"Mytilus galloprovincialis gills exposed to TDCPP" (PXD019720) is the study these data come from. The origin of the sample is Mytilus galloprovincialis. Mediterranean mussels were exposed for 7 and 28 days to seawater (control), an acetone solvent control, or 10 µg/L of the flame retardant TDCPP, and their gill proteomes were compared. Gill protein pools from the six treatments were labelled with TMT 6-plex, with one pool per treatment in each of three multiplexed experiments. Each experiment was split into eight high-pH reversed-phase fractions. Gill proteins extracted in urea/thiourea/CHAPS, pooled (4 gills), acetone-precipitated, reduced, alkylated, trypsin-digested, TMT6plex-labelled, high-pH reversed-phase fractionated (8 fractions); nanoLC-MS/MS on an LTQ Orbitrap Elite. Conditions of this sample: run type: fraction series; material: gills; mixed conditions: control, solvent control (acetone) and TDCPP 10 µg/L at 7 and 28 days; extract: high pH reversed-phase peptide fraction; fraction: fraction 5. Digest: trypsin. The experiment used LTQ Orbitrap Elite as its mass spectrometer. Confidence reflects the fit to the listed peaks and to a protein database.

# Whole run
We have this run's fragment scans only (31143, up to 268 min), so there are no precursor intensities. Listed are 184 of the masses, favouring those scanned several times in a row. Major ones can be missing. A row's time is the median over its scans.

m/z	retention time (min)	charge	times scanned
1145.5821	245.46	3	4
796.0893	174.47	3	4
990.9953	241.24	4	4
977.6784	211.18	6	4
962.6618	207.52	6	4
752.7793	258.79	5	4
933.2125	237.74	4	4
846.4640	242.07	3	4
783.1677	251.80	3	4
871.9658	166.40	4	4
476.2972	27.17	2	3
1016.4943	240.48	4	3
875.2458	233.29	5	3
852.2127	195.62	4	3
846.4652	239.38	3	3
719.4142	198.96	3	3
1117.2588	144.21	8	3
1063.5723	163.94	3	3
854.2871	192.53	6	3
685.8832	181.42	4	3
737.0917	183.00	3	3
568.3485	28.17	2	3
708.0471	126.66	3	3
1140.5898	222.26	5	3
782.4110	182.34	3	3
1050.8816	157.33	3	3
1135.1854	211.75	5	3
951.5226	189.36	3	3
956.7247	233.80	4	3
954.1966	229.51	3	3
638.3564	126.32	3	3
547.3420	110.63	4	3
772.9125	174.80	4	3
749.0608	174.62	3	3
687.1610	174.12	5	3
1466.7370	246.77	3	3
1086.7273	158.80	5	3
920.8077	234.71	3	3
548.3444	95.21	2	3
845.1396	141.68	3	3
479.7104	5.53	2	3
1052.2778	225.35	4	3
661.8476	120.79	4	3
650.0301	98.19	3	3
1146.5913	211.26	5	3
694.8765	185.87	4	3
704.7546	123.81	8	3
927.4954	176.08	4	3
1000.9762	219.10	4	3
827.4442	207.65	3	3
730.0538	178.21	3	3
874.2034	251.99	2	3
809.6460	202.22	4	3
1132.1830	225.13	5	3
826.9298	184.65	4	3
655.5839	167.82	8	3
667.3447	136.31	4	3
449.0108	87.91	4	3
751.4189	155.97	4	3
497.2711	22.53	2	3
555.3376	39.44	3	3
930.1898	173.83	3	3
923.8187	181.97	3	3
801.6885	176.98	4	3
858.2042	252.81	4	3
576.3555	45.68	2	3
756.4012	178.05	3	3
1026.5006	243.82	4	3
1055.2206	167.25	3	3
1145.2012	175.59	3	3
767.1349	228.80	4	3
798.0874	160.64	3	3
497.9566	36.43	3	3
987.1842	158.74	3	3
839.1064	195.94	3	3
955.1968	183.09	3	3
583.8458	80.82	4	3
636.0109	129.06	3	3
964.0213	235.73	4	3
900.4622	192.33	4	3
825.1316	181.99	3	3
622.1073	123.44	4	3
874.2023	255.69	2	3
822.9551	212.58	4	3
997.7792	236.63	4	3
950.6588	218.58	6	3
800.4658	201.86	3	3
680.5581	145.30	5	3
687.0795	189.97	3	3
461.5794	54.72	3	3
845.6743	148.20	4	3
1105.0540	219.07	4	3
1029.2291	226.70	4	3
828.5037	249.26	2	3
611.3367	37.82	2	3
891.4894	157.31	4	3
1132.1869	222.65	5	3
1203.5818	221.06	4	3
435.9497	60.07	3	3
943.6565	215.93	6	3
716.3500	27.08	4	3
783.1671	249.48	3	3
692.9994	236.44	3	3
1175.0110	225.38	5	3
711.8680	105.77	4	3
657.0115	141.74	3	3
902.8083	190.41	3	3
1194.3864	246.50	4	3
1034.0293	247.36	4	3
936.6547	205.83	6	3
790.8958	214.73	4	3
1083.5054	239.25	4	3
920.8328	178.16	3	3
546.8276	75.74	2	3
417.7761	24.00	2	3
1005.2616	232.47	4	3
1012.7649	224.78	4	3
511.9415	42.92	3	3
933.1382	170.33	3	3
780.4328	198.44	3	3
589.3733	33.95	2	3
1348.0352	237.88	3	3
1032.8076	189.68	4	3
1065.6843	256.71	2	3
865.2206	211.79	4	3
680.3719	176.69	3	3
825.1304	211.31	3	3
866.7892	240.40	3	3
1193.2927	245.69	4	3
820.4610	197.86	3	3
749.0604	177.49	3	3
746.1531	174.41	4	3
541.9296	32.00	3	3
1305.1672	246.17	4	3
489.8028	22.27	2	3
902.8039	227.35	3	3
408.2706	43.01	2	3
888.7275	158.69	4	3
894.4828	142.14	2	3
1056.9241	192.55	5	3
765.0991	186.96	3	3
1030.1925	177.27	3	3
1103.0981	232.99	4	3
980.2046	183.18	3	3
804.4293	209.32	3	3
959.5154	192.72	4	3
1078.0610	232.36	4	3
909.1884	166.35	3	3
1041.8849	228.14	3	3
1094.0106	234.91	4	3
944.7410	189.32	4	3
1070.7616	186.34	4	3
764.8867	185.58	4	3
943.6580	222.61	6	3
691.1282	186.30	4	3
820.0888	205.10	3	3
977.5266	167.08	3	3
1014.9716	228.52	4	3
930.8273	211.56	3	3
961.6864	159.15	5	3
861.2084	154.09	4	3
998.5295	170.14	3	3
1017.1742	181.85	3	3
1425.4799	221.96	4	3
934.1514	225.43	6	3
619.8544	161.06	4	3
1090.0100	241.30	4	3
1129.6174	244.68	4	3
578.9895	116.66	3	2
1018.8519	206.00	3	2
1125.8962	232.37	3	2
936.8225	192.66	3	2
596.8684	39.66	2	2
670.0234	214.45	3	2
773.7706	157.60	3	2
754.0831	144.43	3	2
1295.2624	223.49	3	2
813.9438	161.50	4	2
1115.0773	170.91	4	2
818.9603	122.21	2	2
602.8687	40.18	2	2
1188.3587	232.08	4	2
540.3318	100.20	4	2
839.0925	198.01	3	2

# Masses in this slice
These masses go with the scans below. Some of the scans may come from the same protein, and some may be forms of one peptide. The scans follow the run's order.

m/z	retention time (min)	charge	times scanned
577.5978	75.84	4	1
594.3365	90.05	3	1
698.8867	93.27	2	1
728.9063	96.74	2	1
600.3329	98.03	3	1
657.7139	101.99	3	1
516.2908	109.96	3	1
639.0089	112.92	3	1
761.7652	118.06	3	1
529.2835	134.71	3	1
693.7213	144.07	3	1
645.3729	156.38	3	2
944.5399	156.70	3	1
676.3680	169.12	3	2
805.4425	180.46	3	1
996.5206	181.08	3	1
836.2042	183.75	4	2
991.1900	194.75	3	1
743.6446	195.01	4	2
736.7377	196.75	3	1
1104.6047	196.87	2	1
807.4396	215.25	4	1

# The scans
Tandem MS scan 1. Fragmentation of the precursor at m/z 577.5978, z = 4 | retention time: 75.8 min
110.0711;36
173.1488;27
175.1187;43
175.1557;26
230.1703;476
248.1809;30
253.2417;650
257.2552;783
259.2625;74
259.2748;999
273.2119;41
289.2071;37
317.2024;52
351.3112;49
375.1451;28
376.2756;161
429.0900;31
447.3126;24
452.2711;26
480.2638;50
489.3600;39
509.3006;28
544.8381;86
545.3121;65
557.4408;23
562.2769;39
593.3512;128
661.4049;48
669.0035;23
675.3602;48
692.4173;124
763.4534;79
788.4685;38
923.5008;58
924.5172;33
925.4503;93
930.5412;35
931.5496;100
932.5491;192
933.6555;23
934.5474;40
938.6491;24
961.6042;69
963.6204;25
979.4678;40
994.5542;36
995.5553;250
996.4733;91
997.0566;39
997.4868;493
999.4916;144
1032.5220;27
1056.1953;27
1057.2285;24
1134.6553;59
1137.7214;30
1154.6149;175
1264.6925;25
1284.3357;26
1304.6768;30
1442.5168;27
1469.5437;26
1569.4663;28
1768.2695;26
What it could be: {"[TMT6plex]-SIDK[TMT6plex]DGDGQISK[TMT6plex]K[TMT6plex]": "90%"}
Source protein: Sulfhydryl light chain (MGAL_10B003648, A0A8B6FBT9)
Matched peaks:
m/z 376.2756: y1
m/z 933.6555: y4
m/z 317.2024: b1
m/z 545.3121: b3
m/z 509.3006: b5^2
m/z 930.5412: y11-H2O^2
m/z 289.2071: a1
m/z 230.1703: cleaved tag

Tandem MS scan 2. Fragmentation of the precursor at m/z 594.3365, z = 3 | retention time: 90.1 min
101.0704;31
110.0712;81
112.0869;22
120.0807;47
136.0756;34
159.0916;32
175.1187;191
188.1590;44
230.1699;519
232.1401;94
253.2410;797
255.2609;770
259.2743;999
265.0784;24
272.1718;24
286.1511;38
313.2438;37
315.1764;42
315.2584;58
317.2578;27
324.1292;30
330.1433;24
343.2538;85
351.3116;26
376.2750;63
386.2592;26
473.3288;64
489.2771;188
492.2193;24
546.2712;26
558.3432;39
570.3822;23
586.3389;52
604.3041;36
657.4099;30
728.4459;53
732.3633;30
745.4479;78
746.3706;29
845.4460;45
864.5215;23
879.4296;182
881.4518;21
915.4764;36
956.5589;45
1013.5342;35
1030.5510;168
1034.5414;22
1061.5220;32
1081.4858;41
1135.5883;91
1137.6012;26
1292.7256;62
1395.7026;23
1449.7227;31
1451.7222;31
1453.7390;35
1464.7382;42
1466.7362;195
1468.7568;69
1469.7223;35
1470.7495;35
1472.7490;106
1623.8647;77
What it could be: {"[TMT6plex]-LK[TMT6plex]SDFQDSVQR": "99%"}
Source protein: t-SNARE coiled-coil homology domain-containing protein (MGAL_10B058852, A0A8B6D756)
Matched peaks:
m/z 175.1187: y1
m/z 489.2771: y4
m/z 604.3041: y5
m/z 732.3633: y6
m/z 879.4296: y7
m/z 1081.4858: y9
m/z 343.2538: b1
m/z 1292.7256: b7
m/z 286.1511: y2-NH3
m/z 315.2584: a1
m/z 101.0704: Q immonium
m/z 112.0869: R-NH3 immonium
m/z 120.0807: F immonium
m/z 230.1699: cleaved tag

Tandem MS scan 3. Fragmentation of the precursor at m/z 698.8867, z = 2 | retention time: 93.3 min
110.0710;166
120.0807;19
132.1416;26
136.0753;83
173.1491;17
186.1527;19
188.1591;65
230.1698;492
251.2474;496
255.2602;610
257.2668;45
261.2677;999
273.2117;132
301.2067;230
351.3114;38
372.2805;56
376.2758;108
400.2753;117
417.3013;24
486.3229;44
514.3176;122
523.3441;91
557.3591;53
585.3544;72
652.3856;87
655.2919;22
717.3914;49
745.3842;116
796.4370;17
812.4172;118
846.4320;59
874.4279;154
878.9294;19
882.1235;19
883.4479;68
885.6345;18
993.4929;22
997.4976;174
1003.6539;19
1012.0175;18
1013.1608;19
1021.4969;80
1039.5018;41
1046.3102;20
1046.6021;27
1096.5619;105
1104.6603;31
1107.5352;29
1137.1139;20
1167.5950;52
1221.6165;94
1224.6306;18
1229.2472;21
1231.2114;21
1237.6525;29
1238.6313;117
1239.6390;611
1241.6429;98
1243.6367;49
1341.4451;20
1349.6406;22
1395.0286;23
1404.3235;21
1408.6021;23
What it could be: {"[TMT6plex]-AVNAC[Carbamidomethyl]EFK[TMT6plex]": "99%"}
Source protein: Uncharacterized protein (MGAL_10B064317, A0A8B6C5X8)
Matched peaks:
m/z 376.2758: y1
m/z 523.3441: y2
m/z 652.3856: y3
m/z 812.4172: y4
m/z 883.4479: y5
m/z 997.4976: y6
m/z 1096.5619: y7
m/z 301.2067: b1
m/z 400.2753: b2
m/z 514.3176: b3
m/z 585.3544: b4
m/z 745.3842: b5
m/z 874.4279: b6
m/z 1021.4969: b7
m/z 273.2117: a1
m/z 372.2805: a2
m/z 486.3229: a3
m/z 557.3591: a4
m/z 717.3914: a5
m/z 846.4320: a6
m/z 120.0807: F immonium
m/z 230.1698: cleaved tag

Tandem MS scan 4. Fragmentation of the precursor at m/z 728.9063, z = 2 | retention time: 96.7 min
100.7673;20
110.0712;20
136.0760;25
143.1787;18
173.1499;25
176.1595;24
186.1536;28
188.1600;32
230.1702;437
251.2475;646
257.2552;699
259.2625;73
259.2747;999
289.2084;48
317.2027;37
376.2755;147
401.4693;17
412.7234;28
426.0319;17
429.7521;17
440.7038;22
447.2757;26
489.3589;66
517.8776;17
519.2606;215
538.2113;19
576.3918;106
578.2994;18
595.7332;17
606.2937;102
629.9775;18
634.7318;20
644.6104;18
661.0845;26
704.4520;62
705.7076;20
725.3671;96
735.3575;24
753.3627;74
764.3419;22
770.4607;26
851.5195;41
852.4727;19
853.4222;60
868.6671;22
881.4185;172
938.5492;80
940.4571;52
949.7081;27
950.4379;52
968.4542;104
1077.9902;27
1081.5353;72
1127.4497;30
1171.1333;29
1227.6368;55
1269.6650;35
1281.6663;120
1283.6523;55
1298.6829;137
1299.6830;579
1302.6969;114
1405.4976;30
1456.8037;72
What it could be: {"[TMT6plex]-SSDSFQSLK[TMT6plex]": "99%"}
Source protein: Cohesin complex subunit SA-1/2 (MGAL_10B055876, A0A8B6F8G9)
Matched peaks:
m/z 376.2755: y1
m/z 489.3589: y2
m/z 576.3918: y3
m/z 704.4520: y4
m/z 851.5195: y5
m/z 938.5492: y6
m/z 317.2027: b1
m/z 519.2606: b3
m/z 606.2937: b4
m/z 753.3627: b5
m/z 881.4185: b6
m/z 968.4542: b7
m/z 1081.5353: b8
m/z 735.3575: b5-H2O
m/z 950.4379: b7-H2O
m/z 289.2084: a1
m/z 578.2994: a4
m/z 725.3671: a5
m/z 853.4222: a6
m/z 940.4571: a7
m/z 1456.8037: parent
m/z 230.1702: cleaved tag

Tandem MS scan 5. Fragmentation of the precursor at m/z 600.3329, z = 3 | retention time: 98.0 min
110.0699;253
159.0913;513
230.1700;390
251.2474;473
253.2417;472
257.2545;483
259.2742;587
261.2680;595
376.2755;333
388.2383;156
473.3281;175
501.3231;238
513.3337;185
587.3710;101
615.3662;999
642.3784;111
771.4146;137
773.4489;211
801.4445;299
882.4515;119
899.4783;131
What it could be: {"[TMT6plex]-ASINWVQEEHK[TMT6plex]": "99%"}
Source protein: 2-oxoglutarate dehydrogenase, mitochondrial (MGAL_10B090584, A0A8B6CYF0)
Matched peaks:
m/z 376.2755: y1
m/z 513.3337: y2
m/z 642.3784: y3
m/z 771.4146: y4
m/z 899.4783: y5
m/z 388.2383: b2
m/z 501.3231: b3
m/z 615.3662: b4
m/z 801.4445: b5
m/z 882.4515: y5-NH3
m/z 473.3281: a3
m/z 587.3710: a4
m/z 773.4489: a5
m/z 110.0699: H immonium
m/z 159.0913: W immonium
m/z 230.1700: cleaved tag

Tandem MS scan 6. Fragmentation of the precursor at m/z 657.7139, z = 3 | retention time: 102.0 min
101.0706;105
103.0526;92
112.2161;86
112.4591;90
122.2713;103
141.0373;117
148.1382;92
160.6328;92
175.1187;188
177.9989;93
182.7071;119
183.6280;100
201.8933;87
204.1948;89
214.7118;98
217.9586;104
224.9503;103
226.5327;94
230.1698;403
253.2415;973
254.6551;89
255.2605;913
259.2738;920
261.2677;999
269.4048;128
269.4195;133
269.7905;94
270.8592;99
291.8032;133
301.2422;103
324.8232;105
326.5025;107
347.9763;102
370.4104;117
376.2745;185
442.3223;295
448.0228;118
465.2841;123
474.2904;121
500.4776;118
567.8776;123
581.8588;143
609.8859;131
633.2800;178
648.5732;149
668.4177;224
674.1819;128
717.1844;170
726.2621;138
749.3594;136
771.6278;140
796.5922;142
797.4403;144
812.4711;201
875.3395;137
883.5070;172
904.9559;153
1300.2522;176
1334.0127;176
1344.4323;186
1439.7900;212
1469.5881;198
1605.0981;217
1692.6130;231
What it could be: {"[TMT6plex]-VIPESGAATQNAAGVK[TMT6plex]": "80%"}
Source protein: 2-oxoglutarate dehydrogenase, mitochondrial (MGAL_10B090584, A0A8B6CYF0), if the peptide is right
Matched peaks:
m/z 376.2745: y1
m/z 442.3223: b2
m/z 668.4177: b4
m/z 812.4711: b6
m/z 883.5070: b7
m/z 301.2422: a1
m/z 101.0706: Q immonium
m/z 230.1698: cleaved tag

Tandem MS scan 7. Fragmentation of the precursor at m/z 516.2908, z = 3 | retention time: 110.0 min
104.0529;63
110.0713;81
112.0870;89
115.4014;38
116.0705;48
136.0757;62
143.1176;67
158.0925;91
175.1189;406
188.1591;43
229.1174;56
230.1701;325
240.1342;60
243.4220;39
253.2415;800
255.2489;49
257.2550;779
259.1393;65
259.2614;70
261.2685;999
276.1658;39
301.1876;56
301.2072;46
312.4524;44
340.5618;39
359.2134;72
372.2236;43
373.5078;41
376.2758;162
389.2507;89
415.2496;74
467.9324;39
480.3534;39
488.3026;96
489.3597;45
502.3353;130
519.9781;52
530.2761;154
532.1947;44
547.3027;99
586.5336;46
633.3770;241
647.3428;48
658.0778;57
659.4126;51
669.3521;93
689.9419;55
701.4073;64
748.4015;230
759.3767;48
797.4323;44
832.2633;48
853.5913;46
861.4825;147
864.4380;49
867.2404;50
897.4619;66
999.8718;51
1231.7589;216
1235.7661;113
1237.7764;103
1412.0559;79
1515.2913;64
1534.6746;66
What it could be: {"[TMT6plex]-ANDRLDMLLTR": "99%"}
Source protein: Cohesin complex subunit SA-1/2 (MGAL_10B055876, A0A8B6F8G9)
Matched peaks:
m/z 175.1189: y1
m/z 276.1658: y2
m/z 389.2507: y3
m/z 502.3353: y4
m/z 633.3770: y5
m/z 748.4015: y6
m/z 861.4825: y7
m/z 301.2072: b1
m/z 415.2496: b2
m/z 530.2761: b3
m/z 158.0925: y1-NH3
m/z 259.1393: y2-NH3
m/z 372.2236: y3-NH3
m/z 669.3521: b4-NH3
m/z 897.4619: b6-NH3
m/z 104.0529: M immonium
m/z 112.0870: R-NH3 immonium
m/z 230.1701: cleaved tag

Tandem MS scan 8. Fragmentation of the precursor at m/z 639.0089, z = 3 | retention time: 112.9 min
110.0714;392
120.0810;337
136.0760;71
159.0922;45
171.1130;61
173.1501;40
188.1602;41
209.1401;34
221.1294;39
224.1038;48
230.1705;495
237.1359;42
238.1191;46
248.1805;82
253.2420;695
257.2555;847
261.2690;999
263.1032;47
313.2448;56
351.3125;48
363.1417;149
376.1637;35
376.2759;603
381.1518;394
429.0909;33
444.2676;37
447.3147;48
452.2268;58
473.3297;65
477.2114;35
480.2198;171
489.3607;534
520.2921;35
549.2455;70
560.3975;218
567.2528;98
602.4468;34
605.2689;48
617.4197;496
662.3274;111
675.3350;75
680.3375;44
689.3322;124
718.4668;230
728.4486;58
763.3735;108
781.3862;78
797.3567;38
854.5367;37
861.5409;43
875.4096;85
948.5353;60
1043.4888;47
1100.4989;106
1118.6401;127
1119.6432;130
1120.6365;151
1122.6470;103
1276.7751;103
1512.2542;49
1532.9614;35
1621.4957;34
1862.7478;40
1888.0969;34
What it could be: {"NEHVSLTFDGPTGALK[TMT6plex]": "99%"}
Source protein: Alpha-mannosidase (MGAL_10B028265, A0A8B6FCA2)
Matched peaks:
m/z 376.2759: y1
m/z 489.3607: y2
m/z 560.3975: y3
m/z 617.4197: y4
m/z 718.4668: y5
m/z 381.1518: b3
m/z 480.2198: b4
m/z 567.2528: b5
m/z 680.3375: b6
m/z 781.3862: b7
m/z 1043.4888: b9
m/z 1100.4989: b10
m/z 854.5367: y7-H2O
m/z 363.1417: b3-H2O
m/z 549.2455: b5-H2O
m/z 662.3274: b6-H2O
m/z 763.3735: b7-H2O
m/z 452.2268: a4
m/z 209.1401: HV-CO internal
m/z 237.1359: HV internal
m/z 263.1032: FD internal
m/z 110.0714: H immonium
m/z 120.0810: F immonium
m/z 230.1705: cleaved tag

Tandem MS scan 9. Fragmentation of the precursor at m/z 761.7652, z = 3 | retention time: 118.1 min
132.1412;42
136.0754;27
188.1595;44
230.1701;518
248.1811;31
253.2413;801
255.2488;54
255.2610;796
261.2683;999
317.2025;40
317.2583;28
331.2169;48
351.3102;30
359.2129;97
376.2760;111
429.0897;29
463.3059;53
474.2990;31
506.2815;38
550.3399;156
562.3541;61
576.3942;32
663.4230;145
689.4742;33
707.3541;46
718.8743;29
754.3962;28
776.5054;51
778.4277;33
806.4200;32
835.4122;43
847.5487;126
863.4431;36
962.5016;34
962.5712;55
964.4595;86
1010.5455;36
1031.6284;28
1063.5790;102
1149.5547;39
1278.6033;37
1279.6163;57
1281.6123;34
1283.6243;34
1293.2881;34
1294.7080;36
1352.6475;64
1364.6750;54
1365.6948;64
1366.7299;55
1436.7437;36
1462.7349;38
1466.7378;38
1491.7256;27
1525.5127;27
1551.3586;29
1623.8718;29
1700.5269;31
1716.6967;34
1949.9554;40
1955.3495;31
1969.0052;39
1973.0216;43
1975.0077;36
What it could be: {"[TMT6plex]-EFSNQEK[TMT6plex]DAILSSK[TMT6plex]": "99%"}
Source protein: WD repeat-containing protein 63 (MGAL_10B057139, A0A8B6FPZ4)
Matched peaks:
m/z 376.2760: y1
m/z 463.3059: y2
m/z 550.3399: y3
m/z 663.4230: y4
m/z 776.5054: y5
m/z 847.5487: y6
m/z 962.5712: y7
m/z 359.2129: b1
m/z 506.2815: b2
m/z 707.3541: b4
m/z 835.4122: b5
m/z 964.4595: b6
m/z 1436.7437: b8
m/z 718.8743: b8^2
m/z 754.3962: b9^2
m/z 331.2169: a1
m/z 230.1701: cleaved tag

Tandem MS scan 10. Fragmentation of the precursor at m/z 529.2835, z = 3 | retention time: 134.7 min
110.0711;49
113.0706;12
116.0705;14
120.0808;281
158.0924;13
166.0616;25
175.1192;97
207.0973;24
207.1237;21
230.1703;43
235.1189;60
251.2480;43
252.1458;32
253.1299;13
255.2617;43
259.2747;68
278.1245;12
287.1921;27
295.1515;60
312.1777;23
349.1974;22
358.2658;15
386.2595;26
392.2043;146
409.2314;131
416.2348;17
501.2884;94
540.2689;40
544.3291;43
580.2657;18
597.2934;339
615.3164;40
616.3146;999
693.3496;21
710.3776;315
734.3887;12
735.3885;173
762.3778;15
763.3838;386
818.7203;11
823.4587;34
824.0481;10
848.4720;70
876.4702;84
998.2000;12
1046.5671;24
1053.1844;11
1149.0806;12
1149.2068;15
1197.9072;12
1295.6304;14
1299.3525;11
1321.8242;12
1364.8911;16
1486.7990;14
What it could be: {"[TMT6plex]-GVDDFIIGMPHR": "99%"}
Source protein: 2-oxoglutarate dehydrogenase, mitochondrial (MGAL_10B090584, A0A8B6CYF0)
Matched peaks:
m/z 175.1192: y1
m/z 312.1777: y2
m/z 409.2314: y3
m/z 540.2689: y4
m/z 597.2934: y5
m/z 710.3776: y6
m/z 823.4587: y7
m/z 287.1921: b1
m/z 386.2595: b2
m/z 501.2884: b3
m/z 616.3146: b4
m/z 763.3838: b5
m/z 876.4702: b6
m/z 1046.5671: b8
m/z 158.0924: y1-NH3
m/z 295.1515: y2-NH3
m/z 392.2043: y3-NH3
m/z 580.2657: y5-NH3
m/z 693.3496: y6-NH3
m/z 358.2658: a2
m/z 735.3885: a5
m/z 848.4720: a6
m/z 207.1237: PH-CO internal
m/z 235.1189: PH internal
m/z 110.0711: H immonium
m/z 120.0808: F immonium
m/z 230.1703: cleaved tag

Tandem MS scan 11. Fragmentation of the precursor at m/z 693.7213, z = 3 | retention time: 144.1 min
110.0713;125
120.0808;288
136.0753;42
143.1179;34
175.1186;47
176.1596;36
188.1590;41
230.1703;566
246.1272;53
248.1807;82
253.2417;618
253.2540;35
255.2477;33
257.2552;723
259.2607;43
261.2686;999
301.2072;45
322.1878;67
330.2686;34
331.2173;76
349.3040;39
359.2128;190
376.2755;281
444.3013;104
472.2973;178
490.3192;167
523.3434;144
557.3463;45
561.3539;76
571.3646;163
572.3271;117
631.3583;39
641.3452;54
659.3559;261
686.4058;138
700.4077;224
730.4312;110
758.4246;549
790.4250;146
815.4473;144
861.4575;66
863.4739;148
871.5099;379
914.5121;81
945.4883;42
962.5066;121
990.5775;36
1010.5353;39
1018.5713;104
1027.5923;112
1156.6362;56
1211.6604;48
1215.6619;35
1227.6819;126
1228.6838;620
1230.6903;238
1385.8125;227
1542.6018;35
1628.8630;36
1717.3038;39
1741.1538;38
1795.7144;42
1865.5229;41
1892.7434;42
What it could be: {"[TMT6plex]-AVGDSVIFVTANDANK[TMT6plex]": "99%"}
Source protein: Protocadherin Fat 4 (MGAL_10B040811, A0A8B6CNR6)
Matched peaks:
m/z 376.2755: y1
m/z 490.3192: y2
m/z 561.3539: y3
m/z 790.4250: y5
m/z 861.4575: y6
m/z 962.5066: y7
m/z 301.2072: b1
m/z 572.3271: b4
m/z 659.3559: b5
m/z 758.4246: b6
m/z 871.5099: b7
m/z 1018.5713: b8
m/z 945.4883: y7-NH3
m/z 641.3452: b5-H2O
m/z 631.3583: a5
m/z 730.4312: a6
m/z 990.5775: a8
m/z 120.0808: F immonium
m/z 230.1703: cleaved tag

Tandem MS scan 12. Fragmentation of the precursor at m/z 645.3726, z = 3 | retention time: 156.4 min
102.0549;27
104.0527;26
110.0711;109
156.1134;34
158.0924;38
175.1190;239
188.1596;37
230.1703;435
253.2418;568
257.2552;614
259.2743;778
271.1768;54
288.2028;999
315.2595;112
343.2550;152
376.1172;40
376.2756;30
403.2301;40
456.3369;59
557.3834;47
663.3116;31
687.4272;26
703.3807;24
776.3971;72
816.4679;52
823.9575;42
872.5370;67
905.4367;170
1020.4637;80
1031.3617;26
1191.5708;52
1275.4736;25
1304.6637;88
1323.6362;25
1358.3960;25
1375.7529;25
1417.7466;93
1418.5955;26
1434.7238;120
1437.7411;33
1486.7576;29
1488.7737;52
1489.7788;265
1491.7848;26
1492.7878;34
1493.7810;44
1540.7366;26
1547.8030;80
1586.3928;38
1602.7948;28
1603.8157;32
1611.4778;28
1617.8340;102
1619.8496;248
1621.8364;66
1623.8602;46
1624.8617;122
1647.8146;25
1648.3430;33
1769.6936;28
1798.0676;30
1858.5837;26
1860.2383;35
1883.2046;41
What it could be: {"[TMT6plex]-IITK[TMT6plex]DEIMEDLR": "99%"}
Source protein: WD repeat-containing protein 63 (MGAL_10B057139, A0A8B6FPZ4)
Matched peaks:
m/z 175.1190: y1
m/z 288.2028: y2
m/z 403.2301: y3
m/z 663.3116: y5
m/z 776.3971: y6
m/z 905.4367: y7
m/z 1020.4637: y8
m/z 343.2550: b1
m/z 456.3369: b2
m/z 557.3834: b3
m/z 823.9575: b10^2
m/z 158.0924: y1-NH3
m/z 271.1768: y2-NH3
m/z 315.2595: a1
m/z 376.1172: MED internal
m/z 687.4272: ITK[TMT6plex]D internal
m/z 703.3807: TK[TMT6plex]DE internal
m/z 102.0549: E immonium
m/z 104.0527: M immonium
m/z 230.1703: cleaved tag

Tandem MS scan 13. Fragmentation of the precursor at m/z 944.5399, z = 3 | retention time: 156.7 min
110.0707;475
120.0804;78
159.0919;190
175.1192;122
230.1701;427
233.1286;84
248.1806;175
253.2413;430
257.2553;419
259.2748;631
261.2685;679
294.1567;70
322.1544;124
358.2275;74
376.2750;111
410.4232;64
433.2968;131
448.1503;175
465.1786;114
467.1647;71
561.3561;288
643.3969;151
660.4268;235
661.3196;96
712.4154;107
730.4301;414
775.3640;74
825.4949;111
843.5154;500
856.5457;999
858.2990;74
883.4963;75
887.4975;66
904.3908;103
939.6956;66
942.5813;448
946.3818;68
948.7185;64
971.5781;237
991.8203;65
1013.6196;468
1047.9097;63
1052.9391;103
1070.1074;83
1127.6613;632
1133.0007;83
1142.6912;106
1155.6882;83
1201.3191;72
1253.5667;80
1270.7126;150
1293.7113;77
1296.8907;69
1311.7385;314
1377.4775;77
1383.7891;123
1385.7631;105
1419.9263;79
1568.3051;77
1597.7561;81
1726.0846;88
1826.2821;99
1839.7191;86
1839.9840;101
What it could be: {"[TMT6plex]-NVSLSLVANPSHLEAVDPVVQGK[TMT6plex]": "99%"}
Source protein: 2-oxoglutarate dehydrogenase, mitochondrial (MGAL_10B090584, A0A8B6CYF0)
Matched peaks:
m/z 376.2750: y1
m/z 433.2968: y2
m/z 561.3561: y3
m/z 660.4268: y4
m/z 856.5457: y6
m/z 971.5781: y7
m/z 1270.7126: y10
m/z 643.3969: b4
m/z 730.4301: b5
m/z 843.5154: b6
m/z 942.5813: b7
m/z 1013.6196: b8
m/z 1127.6613: b9
m/z 1311.7385: b11
m/z 712.4154: b5-H2O
m/z 825.4949: b6-H2O
m/z 110.0707: H immonium
m/z 230.1701: cleaved tag

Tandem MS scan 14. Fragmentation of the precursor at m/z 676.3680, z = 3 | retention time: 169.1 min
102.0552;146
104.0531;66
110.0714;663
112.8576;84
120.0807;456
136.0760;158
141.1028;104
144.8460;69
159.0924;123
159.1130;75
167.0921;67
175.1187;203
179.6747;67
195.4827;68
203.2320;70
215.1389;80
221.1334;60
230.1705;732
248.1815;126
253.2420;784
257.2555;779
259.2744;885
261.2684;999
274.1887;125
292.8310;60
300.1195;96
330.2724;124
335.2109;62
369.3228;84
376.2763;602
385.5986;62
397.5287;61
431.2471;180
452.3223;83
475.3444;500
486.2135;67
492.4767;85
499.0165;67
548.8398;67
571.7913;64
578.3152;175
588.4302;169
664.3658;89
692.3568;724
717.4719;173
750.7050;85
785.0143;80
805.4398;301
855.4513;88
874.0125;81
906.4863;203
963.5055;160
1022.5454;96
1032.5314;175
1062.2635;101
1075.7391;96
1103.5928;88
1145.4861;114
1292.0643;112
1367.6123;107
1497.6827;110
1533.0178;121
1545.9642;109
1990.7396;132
What it could be: {"[TMT6plex]-SNFNITGSMEELVK[TMT6plex]": "99%"}
Source protein: Long-chain-fatty-acid--CoA ligase (MGAL_10B018154, A0A8B6BMF4)
Matched peaks:
m/z 376.2763: y1
m/z 475.3444: y2
m/z 588.4302: y3
m/z 717.4719: y4
m/z 431.2471: b2
m/z 578.3152: b3
m/z 692.3568: b4
m/z 805.4398: b5
m/z 906.4863: b6
m/z 963.5055: b7
m/z 1103.5928: y8-H2O
m/z 1032.5314: b8-H2O
m/z 664.3658: a4
m/z 102.0552: E immonium
m/z 104.0531: M immonium
m/z 120.0807: F immonium
m/z 230.1705: cleaved tag

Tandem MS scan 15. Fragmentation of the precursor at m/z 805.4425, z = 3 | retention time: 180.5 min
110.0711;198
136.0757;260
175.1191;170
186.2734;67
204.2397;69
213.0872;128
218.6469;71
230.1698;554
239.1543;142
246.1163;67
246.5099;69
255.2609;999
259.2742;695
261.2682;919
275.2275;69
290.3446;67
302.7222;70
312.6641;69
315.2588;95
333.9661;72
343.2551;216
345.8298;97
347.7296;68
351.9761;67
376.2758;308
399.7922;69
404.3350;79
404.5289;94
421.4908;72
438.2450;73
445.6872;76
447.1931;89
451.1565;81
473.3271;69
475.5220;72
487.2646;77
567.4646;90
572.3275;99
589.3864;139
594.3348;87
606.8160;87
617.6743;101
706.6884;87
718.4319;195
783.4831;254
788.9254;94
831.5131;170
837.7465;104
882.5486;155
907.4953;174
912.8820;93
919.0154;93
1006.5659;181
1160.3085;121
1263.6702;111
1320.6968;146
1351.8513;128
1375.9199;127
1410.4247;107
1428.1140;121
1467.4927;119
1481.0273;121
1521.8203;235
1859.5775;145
What it could be: {"[TMT6plex]-IPLTEVPDGQEVQTFTVGVR": "90%"}
Source protein: Protocadherin Fat 4 (MGAL_10B040811, A0A8B6CNR6)
Matched peaks:
m/z 175.1191: y1
m/z 907.4953: y8
m/z 1006.5659: y9
m/z 1263.6702: y11
m/z 1320.6968: y12
m/z 343.2551: b1
m/z 783.4831: b5
m/z 882.5486: b6
m/z 315.2588: a1
m/z 230.1698: cleaved tag

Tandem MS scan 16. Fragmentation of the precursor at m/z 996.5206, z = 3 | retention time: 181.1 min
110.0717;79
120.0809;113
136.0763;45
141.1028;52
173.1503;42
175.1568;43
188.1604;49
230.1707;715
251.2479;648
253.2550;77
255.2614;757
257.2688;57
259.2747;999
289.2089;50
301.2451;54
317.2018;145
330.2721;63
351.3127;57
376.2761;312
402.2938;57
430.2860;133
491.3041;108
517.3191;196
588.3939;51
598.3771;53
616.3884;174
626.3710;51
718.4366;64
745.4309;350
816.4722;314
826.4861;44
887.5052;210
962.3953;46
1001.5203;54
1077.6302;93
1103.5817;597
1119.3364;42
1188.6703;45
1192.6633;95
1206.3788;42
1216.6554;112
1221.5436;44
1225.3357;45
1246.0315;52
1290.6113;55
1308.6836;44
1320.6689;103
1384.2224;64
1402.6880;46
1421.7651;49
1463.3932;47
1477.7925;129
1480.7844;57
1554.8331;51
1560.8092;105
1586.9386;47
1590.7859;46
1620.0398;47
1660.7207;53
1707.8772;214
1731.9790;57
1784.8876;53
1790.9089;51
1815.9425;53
What it could be: {"[TMT6plex]-SISVEAATDIFM[Oxidation]GLDDNK[TMT6plex]DDK[TMT6plex]": "99%"}
Source protein: Sulfhydryl light chain (MGAL_10B003648, A0A8B6FBT9)
Matched peaks:
m/z 376.2761: y1
m/z 491.3041: y2
m/z 1077.6302: y5
m/z 1192.6633: y6
m/z 1477.7925: y9
m/z 317.2018: b1
m/z 430.2860: b2
m/z 517.3191: b3
m/z 616.3884: b4
m/z 745.4309: b5
m/z 816.4722: b6
m/z 887.5052: b7
m/z 1103.5817: b9
m/z 1216.6554: b10
m/z 598.3771: b4-H2O
m/z 289.2089: a1
m/z 402.2938: a2
m/z 588.3939: a4
m/z 1188.6703: a10
m/z 120.0809: F immonium
m/z 230.1707: cleaved tag

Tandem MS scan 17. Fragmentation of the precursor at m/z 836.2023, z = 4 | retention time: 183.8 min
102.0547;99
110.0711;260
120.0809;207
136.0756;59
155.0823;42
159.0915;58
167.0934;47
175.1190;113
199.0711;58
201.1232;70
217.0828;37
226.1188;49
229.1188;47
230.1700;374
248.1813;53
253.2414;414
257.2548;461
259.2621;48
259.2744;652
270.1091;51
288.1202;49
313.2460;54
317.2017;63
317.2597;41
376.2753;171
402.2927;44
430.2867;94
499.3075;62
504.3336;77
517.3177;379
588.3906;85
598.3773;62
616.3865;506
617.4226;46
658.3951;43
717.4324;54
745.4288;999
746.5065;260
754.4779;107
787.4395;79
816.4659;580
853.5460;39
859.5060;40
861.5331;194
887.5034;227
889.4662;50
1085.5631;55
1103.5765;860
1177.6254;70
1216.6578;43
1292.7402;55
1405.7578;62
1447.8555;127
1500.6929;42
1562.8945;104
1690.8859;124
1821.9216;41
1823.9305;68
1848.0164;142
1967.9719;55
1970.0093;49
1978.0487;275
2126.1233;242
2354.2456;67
Against scan 16, this peptide measures about 354.24 Da heavier. The peaks in common include that scan's b2, b3, b4, b5, b6, b7, b9 and b10.
What it could be: {"[TMT6plex]-SISVEAATDIFMGLDDNK[TMT6plex]DDK[TMT6plex]ITR": "99%"}
Source protein: Sulfhydryl light chain (MGAL_10B003648, A0A8B6FBT9)
Matched peaks:
m/z 175.1190: y1
m/z 746.5065: y4
m/z 861.5331: y5
m/z 1447.8555: y8
m/z 1562.8945: y9
m/z 1848.0164: y12
m/z 2126.1233: y14
m/z 2354.2456: y16
m/z 1177.6254: y16^2
m/z 317.2017: b1
m/z 430.2867: b2
m/z 517.3177: b3
m/z 616.3865: b4
m/z 745.4288: b5
m/z 816.4659: b6
m/z 887.5034: b7
m/z 1103.5765: b9
m/z 1216.6578: b10
m/z 499.3075: b3-H2O
m/z 598.3773: b4-H2O
m/z 1085.5631: b9-H2O
m/z 402.2927: a2
m/z 588.3906: a4
m/z 717.4324: a5
m/z 859.5060: a7
m/z 199.0711: TD-H2O internal
m/z 201.1232: IS internal
m/z 217.0828: TD internal
m/z 229.1188: VE internal
m/z 270.1091: ATD-H2O internal
m/z 288.1202: ATD internal
m/z 102.0547: E immonium
m/z 120.0809: F immonium
m/z 230.1700: cleaved tag

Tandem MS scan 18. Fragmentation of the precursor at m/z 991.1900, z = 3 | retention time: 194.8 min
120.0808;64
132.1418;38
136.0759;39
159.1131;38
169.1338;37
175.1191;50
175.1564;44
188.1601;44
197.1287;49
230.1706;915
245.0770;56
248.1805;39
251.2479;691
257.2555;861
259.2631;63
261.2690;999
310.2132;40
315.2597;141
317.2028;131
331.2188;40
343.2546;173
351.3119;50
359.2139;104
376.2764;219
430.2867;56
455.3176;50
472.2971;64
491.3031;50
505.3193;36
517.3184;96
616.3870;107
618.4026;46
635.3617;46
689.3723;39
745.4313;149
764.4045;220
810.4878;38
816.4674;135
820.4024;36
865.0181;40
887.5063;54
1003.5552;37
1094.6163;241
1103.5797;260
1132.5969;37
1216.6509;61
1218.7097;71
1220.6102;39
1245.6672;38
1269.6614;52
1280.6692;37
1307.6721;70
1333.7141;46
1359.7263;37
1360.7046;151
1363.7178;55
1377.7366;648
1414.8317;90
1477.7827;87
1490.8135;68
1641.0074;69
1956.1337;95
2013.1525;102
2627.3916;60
Compared with scan 16, the neutral mass is about 15.99 Da lighter. Shared peaks include that scan's b4, b5, b6, b7, b9, y1, y2 and y9.
What it could be: {"[TMT6plex]-SISVEAATDIFMGLDDNK[TMT6plex]DDK[TMT6plex]": "99%"}
Source protein: Sulfhydryl light chain (MGAL_10B003648, A0A8B6FBT9)
Matched peaks:
m/z 376.2764: y1
m/z 491.3031: y2
m/z 1477.7827: y9
m/z 317.2028: b1
m/z 430.2867: b2
m/z 517.3184: b3
m/z 616.3870: b4
m/z 745.4313: b5
m/z 816.4674: b6
m/z 887.5063: b7
m/z 1103.5797: b9
m/z 120.0808: F immonium
m/z 230.1706: cleaved tag

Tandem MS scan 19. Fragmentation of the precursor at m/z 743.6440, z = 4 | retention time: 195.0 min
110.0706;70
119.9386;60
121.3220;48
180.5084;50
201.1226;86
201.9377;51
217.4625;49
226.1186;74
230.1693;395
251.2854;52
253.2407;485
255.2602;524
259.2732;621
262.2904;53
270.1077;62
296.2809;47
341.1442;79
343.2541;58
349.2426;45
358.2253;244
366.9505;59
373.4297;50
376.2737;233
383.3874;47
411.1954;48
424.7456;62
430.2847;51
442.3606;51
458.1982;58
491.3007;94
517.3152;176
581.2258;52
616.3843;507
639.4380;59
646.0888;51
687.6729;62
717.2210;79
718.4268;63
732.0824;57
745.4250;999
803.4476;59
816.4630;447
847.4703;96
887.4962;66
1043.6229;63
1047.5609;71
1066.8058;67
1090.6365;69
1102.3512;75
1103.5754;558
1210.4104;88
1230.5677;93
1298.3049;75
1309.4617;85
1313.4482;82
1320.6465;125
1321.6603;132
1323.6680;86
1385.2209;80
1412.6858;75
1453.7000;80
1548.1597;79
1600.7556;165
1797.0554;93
The same neutral mass as scan 18, in a different charge state and at about the same time. Shared peaks include scan 18's b3, b4, b5, b6, b7, b9, y1 and y2.
What it could be: {"[TMT6plex]-SISVEAATDIFMGLDDNK[TMT6plex]DDK[TMT6plex]": "90%"}
Source protein: Sulfhydryl light chain (MGAL_10B003648, A0A8B6FBT9)
Matched peaks:
m/z 376.2737: y1
m/z 491.3007: y2
m/z 430.2847: b2
m/z 517.3152: b3
m/z 616.3843: b4
m/z 745.4250: b5
m/z 816.4630: b6
m/z 887.4962: b7
m/z 1103.5754: b9
m/z 230.1693: cleaved tag

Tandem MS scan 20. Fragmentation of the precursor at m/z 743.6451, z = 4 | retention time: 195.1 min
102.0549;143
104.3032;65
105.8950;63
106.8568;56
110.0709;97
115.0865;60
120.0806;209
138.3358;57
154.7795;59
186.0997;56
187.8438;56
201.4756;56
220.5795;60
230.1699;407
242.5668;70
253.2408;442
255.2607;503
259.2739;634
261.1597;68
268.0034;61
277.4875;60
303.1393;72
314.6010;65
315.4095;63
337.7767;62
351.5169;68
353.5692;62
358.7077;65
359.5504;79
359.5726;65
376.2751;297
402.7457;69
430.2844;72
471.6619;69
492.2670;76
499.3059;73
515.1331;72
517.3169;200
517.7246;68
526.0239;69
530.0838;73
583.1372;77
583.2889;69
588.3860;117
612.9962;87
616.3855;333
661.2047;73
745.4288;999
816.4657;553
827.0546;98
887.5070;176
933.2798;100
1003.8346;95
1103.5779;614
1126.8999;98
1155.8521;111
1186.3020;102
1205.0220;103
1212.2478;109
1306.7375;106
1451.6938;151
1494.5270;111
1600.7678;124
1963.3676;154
Same neutral mass as scan 18, at another charge and at about the same time. Recurring here: scan 18's b2, b3, b4, b5, b6, b7, b9 and y1.
What it could be: {"[TMT6plex]-SISVEAATDIFMGLDDNK[TMT6plex]DDK[TMT6plex]": "90%"}
Source protein: Sulfhydryl light chain (MGAL_10B003648, A0A8B6FBT9)
Matched peaks:
m/z 376.2751: y1
m/z 430.2844: b2
m/z 517.3169: b3
m/z 616.3855: b4
m/z 745.4288: b5
m/z 816.4657: b6
m/z 887.5070: b7
m/z 1103.5779: b9
m/z 499.3059: b3-H2O
m/z 102.0549: E immonium
m/z 120.0806: F immonium
m/z 230.1699: cleaved tag

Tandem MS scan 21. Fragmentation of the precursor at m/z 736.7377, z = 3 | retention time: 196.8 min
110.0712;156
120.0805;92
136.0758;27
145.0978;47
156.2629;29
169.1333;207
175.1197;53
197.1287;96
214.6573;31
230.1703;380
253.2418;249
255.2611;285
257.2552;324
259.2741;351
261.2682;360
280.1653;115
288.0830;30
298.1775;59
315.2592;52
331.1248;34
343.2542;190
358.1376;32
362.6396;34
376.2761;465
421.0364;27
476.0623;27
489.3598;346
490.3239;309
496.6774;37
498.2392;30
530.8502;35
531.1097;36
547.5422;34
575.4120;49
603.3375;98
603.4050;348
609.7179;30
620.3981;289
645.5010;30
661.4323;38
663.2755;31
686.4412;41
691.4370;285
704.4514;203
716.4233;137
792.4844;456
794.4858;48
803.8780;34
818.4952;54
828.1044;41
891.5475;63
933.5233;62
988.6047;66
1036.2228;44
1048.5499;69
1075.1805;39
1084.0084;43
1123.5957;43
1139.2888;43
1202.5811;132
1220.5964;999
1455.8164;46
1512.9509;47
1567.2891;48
What it could be: {"[TMT6plex]-LFLTNDDGDPVTAMIK[TMT6plex]": "99%"}
Source protein: Uncharacterized protein (MGAL_10B064317, A0A8B6C5X8)
Matched peaks:
m/z 376.2761: y1
m/z 489.3598: y2
m/z 620.3981: y3
m/z 691.4370: y4
m/z 792.4844: y5
m/z 891.5475: y6
m/z 988.6047: y7
m/z 343.2542: b1
m/z 490.3239: b2
m/z 603.4050: b3
m/z 704.4514: b4
m/z 818.4952: b5
m/z 933.5233: b6
m/z 1048.5499: b7
m/z 1220.5964: b9
m/z 686.4412: b4-H2O
m/z 1202.5811: b9-H2O
m/z 315.2592: a1
m/z 575.4120: a3
m/z 169.1333: PV-CO internal
m/z 197.1287: PV internal
m/z 280.1653: PVT-H2O internal
m/z 288.0830: DDG internal
m/z 298.1775: PVT internal
m/z 331.1248: TND internal
m/z 120.0805: F immonium
m/z 230.1703: cleaved tag

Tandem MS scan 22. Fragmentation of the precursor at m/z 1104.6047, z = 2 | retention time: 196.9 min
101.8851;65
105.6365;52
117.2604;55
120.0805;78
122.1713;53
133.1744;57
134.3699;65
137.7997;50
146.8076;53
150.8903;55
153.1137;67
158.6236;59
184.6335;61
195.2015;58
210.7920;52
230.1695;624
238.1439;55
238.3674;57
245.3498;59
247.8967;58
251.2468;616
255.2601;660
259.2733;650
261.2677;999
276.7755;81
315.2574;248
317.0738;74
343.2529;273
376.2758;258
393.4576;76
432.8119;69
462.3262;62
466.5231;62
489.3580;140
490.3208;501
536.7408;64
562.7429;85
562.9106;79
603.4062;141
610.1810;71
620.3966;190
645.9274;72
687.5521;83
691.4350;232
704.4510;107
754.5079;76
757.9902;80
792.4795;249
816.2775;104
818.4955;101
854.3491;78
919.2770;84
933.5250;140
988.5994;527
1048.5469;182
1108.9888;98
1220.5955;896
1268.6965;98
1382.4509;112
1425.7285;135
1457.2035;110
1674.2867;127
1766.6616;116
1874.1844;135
The same neutral mass as scan 21, at another charge and at about the same time. The peaks in common include that scan's b7, b9, y1, y2, y3, y4, y5 and y7.
What it could be: {"[TMT6plex]-LFLTNDDGDPVTAMIK[TMT6plex]": "99%"}
Source protein: Uncharacterized protein (MGAL_10B064317, A0A8B6C5X8)
Matched peaks:
m/z 376.2758: y1
m/z 489.3580: y2
m/z 620.3966: y3
m/z 691.4350: y4
m/z 792.4795: y5
m/z 988.5994: y7
m/z 343.2529: b1
m/z 490.3208: b2
m/z 603.4062: b3
m/z 704.4510: b4
m/z 818.4955: b5
m/z 933.5250: b6
m/z 1048.5469: b7
m/z 1220.5955: b9
m/z 315.2574: a1
m/z 462.3262: a2
m/z 120.0805: F immonium
m/z 230.1695: cleaved tag

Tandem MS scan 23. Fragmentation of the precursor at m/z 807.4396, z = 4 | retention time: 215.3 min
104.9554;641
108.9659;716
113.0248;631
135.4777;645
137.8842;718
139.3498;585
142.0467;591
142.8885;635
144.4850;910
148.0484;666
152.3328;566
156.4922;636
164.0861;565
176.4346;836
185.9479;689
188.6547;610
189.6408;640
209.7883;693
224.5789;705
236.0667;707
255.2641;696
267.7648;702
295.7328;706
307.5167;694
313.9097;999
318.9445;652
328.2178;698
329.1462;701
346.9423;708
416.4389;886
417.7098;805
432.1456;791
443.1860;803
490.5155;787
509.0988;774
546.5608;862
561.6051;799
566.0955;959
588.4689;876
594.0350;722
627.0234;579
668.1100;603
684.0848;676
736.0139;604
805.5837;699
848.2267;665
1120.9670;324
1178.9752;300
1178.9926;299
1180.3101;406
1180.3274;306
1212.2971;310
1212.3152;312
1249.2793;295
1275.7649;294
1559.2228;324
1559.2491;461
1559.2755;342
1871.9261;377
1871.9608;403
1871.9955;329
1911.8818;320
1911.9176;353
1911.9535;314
What it could be: unidentified

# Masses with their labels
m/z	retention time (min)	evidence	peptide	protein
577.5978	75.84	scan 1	[TMT6plex]-SIDK[TMT6plex]DGDGQISK[TMT6plex]K[TMT6plex]	Sulfhydryl light chain (A0A8B6FBT9)
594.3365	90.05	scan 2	[TMT6plex]-LK[TMT6plex]SDFQDSVQR	t-SNARE coiled-coil homology domain-containing protein (A0A8B6D756)
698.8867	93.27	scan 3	[TMT6plex]-AVNAC[Carbamidomethyl]EFK[TMT6plex]	Uncharacterized protein (A0A8B6C5X8)
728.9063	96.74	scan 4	[TMT6plex]-SSDSFQSLK[TMT6plex]	Cohesin complex subunit SA-1/2 (A0A8B6F8G9)
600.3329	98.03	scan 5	[TMT6plex]-ASINWVQEEHK[TMT6plex]	2-oxoglutarate dehydrogenase, mitochondrial (A0A8B6CYF0)
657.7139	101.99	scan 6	[TMT6plex]-VIPESGAATQNAAGVK[TMT6plex] (uncertain)	2-oxoglutarate dehydrogenase, mitochondrial (A0A8B6CYF0), if the peptide is right
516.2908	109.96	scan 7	[TMT6plex]-ANDRLDMLLTR	Cohesin complex subunit SA-1/2 (A0A8B6F8G9)
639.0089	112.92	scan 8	NEHVSLTFDGPTGALK[TMT6plex]	Alpha-mannosidase (A0A8B6FCA2)
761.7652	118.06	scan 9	[TMT6plex]-EFSNQEK[TMT6plex]DAILSSK[TMT6plex]	WD repeat-containing protein 63 (A0A8B6FPZ4)
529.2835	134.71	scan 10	[TMT6plex]-GVDDFIIGMPHR	2-oxoglutarate dehydrogenase, mitochondrial (A0A8B6CYF0)
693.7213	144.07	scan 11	[TMT6plex]-AVGDSVIFVTANDANK[TMT6plex]	Protocadherin Fat 4 (A0A8B6CNR6)
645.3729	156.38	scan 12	[TMT6plex]-IITK[TMT6plex]DEIMEDLR	WD repeat-containing protein 63 (A0A8B6FPZ4)
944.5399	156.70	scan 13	[TMT6plex]-NVSLSLVANPSHLEAVDPVVQGK[TMT6plex]	2-oxoglutarate dehydrogenase, mitochondrial (A0A8B6CYF0)
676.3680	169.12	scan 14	[TMT6plex]-SNFNITGSMEELVK[TMT6plex]	Long-chain-fatty-acid--CoA ligase (A0A8B6BMF4)
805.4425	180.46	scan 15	[TMT6plex]-IPLTEVPDGQEVQTFTVGVR	Protocadherin Fat 4 (A0A8B6CNR6)
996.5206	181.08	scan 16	[TMT6plex]-SISVEAATDIFM[Oxidation]GLDDNK[TMT6plex]DDK[TMT6plex]	Sulfhydryl light chain (A0A8B6FBT9)
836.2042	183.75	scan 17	[TMT6plex]-SISVEAATDIFMGLDDNK[TMT6plex]DDK[TMT6plex]ITR	Sulfhydryl light chain (A0A8B6FBT9)
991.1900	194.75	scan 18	[TMT6plex]-SISVEAATDIFMGLDDNK[TMT6plex]DDK[TMT6plex]	Sulfhydryl light chain (A0A8B6FBT9)
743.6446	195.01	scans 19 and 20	[TMT6plex]-SISVEAATDIFMGLDDNK[TMT6plex]DDK[TMT6plex]	Sulfhydryl light chain (A0A8B6FBT9)
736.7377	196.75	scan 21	[TMT6plex]-LFLTNDDGDPVTAMIK[TMT6plex]	Uncharacterized protein (A0A8B6C5X8)
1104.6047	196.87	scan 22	[TMT6plex]-LFLTNDDGDPVTAMIK[TMT6plex]	Uncharacterized protein (A0A8B6C5X8)
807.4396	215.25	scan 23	no label	-

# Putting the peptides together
- Scans 1, 16, 17, 18, 19 and 20: 3 peptides of Sulfhydryl light chain (MGAL_10B003648, A0A8B6FBT9). These scans cover residues 39-62 and 119-131 of its 137 residues.
- Scans 3, 21 and 22: 2 peptides of Uncharacterized protein (MGAL_10B064317, A0A8B6C5X8). These scans cover residues 54-69 and 80-87 of its 107 residues.
- Scans 4 and 7: 2 peptides of Cohesin complex subunit SA-1/2 (MGAL_10B055876, A0A8B6F8G9). These scans cover residues 270-280 and 940-948 of its 1227 residues.
- Scans 5, 10 and 13: 3 peptides of 2-oxoglutarate dehydrogenase, mitochondrial (MGAL_10B090584, A0A8B6CYF0). These scans cover residues 274-285, 338-360 and 922-932 of its 993 residues. Scan 6 may belong here too.
- Scans 9 and 12: 2 peptides of WD repeat-containing protein 63 (MGAL_10B057139, A0A8B6FPZ4). These scans cover residues 145-156 and 337-350 of its 966 residues.
- Scans 11 and 15: 2 peptides of Protocadherin Fat 4 (MGAL_10B040811, A0A8B6CNR6). These scans cover residues 305-320 and 2445-2464 of its 3440 residues.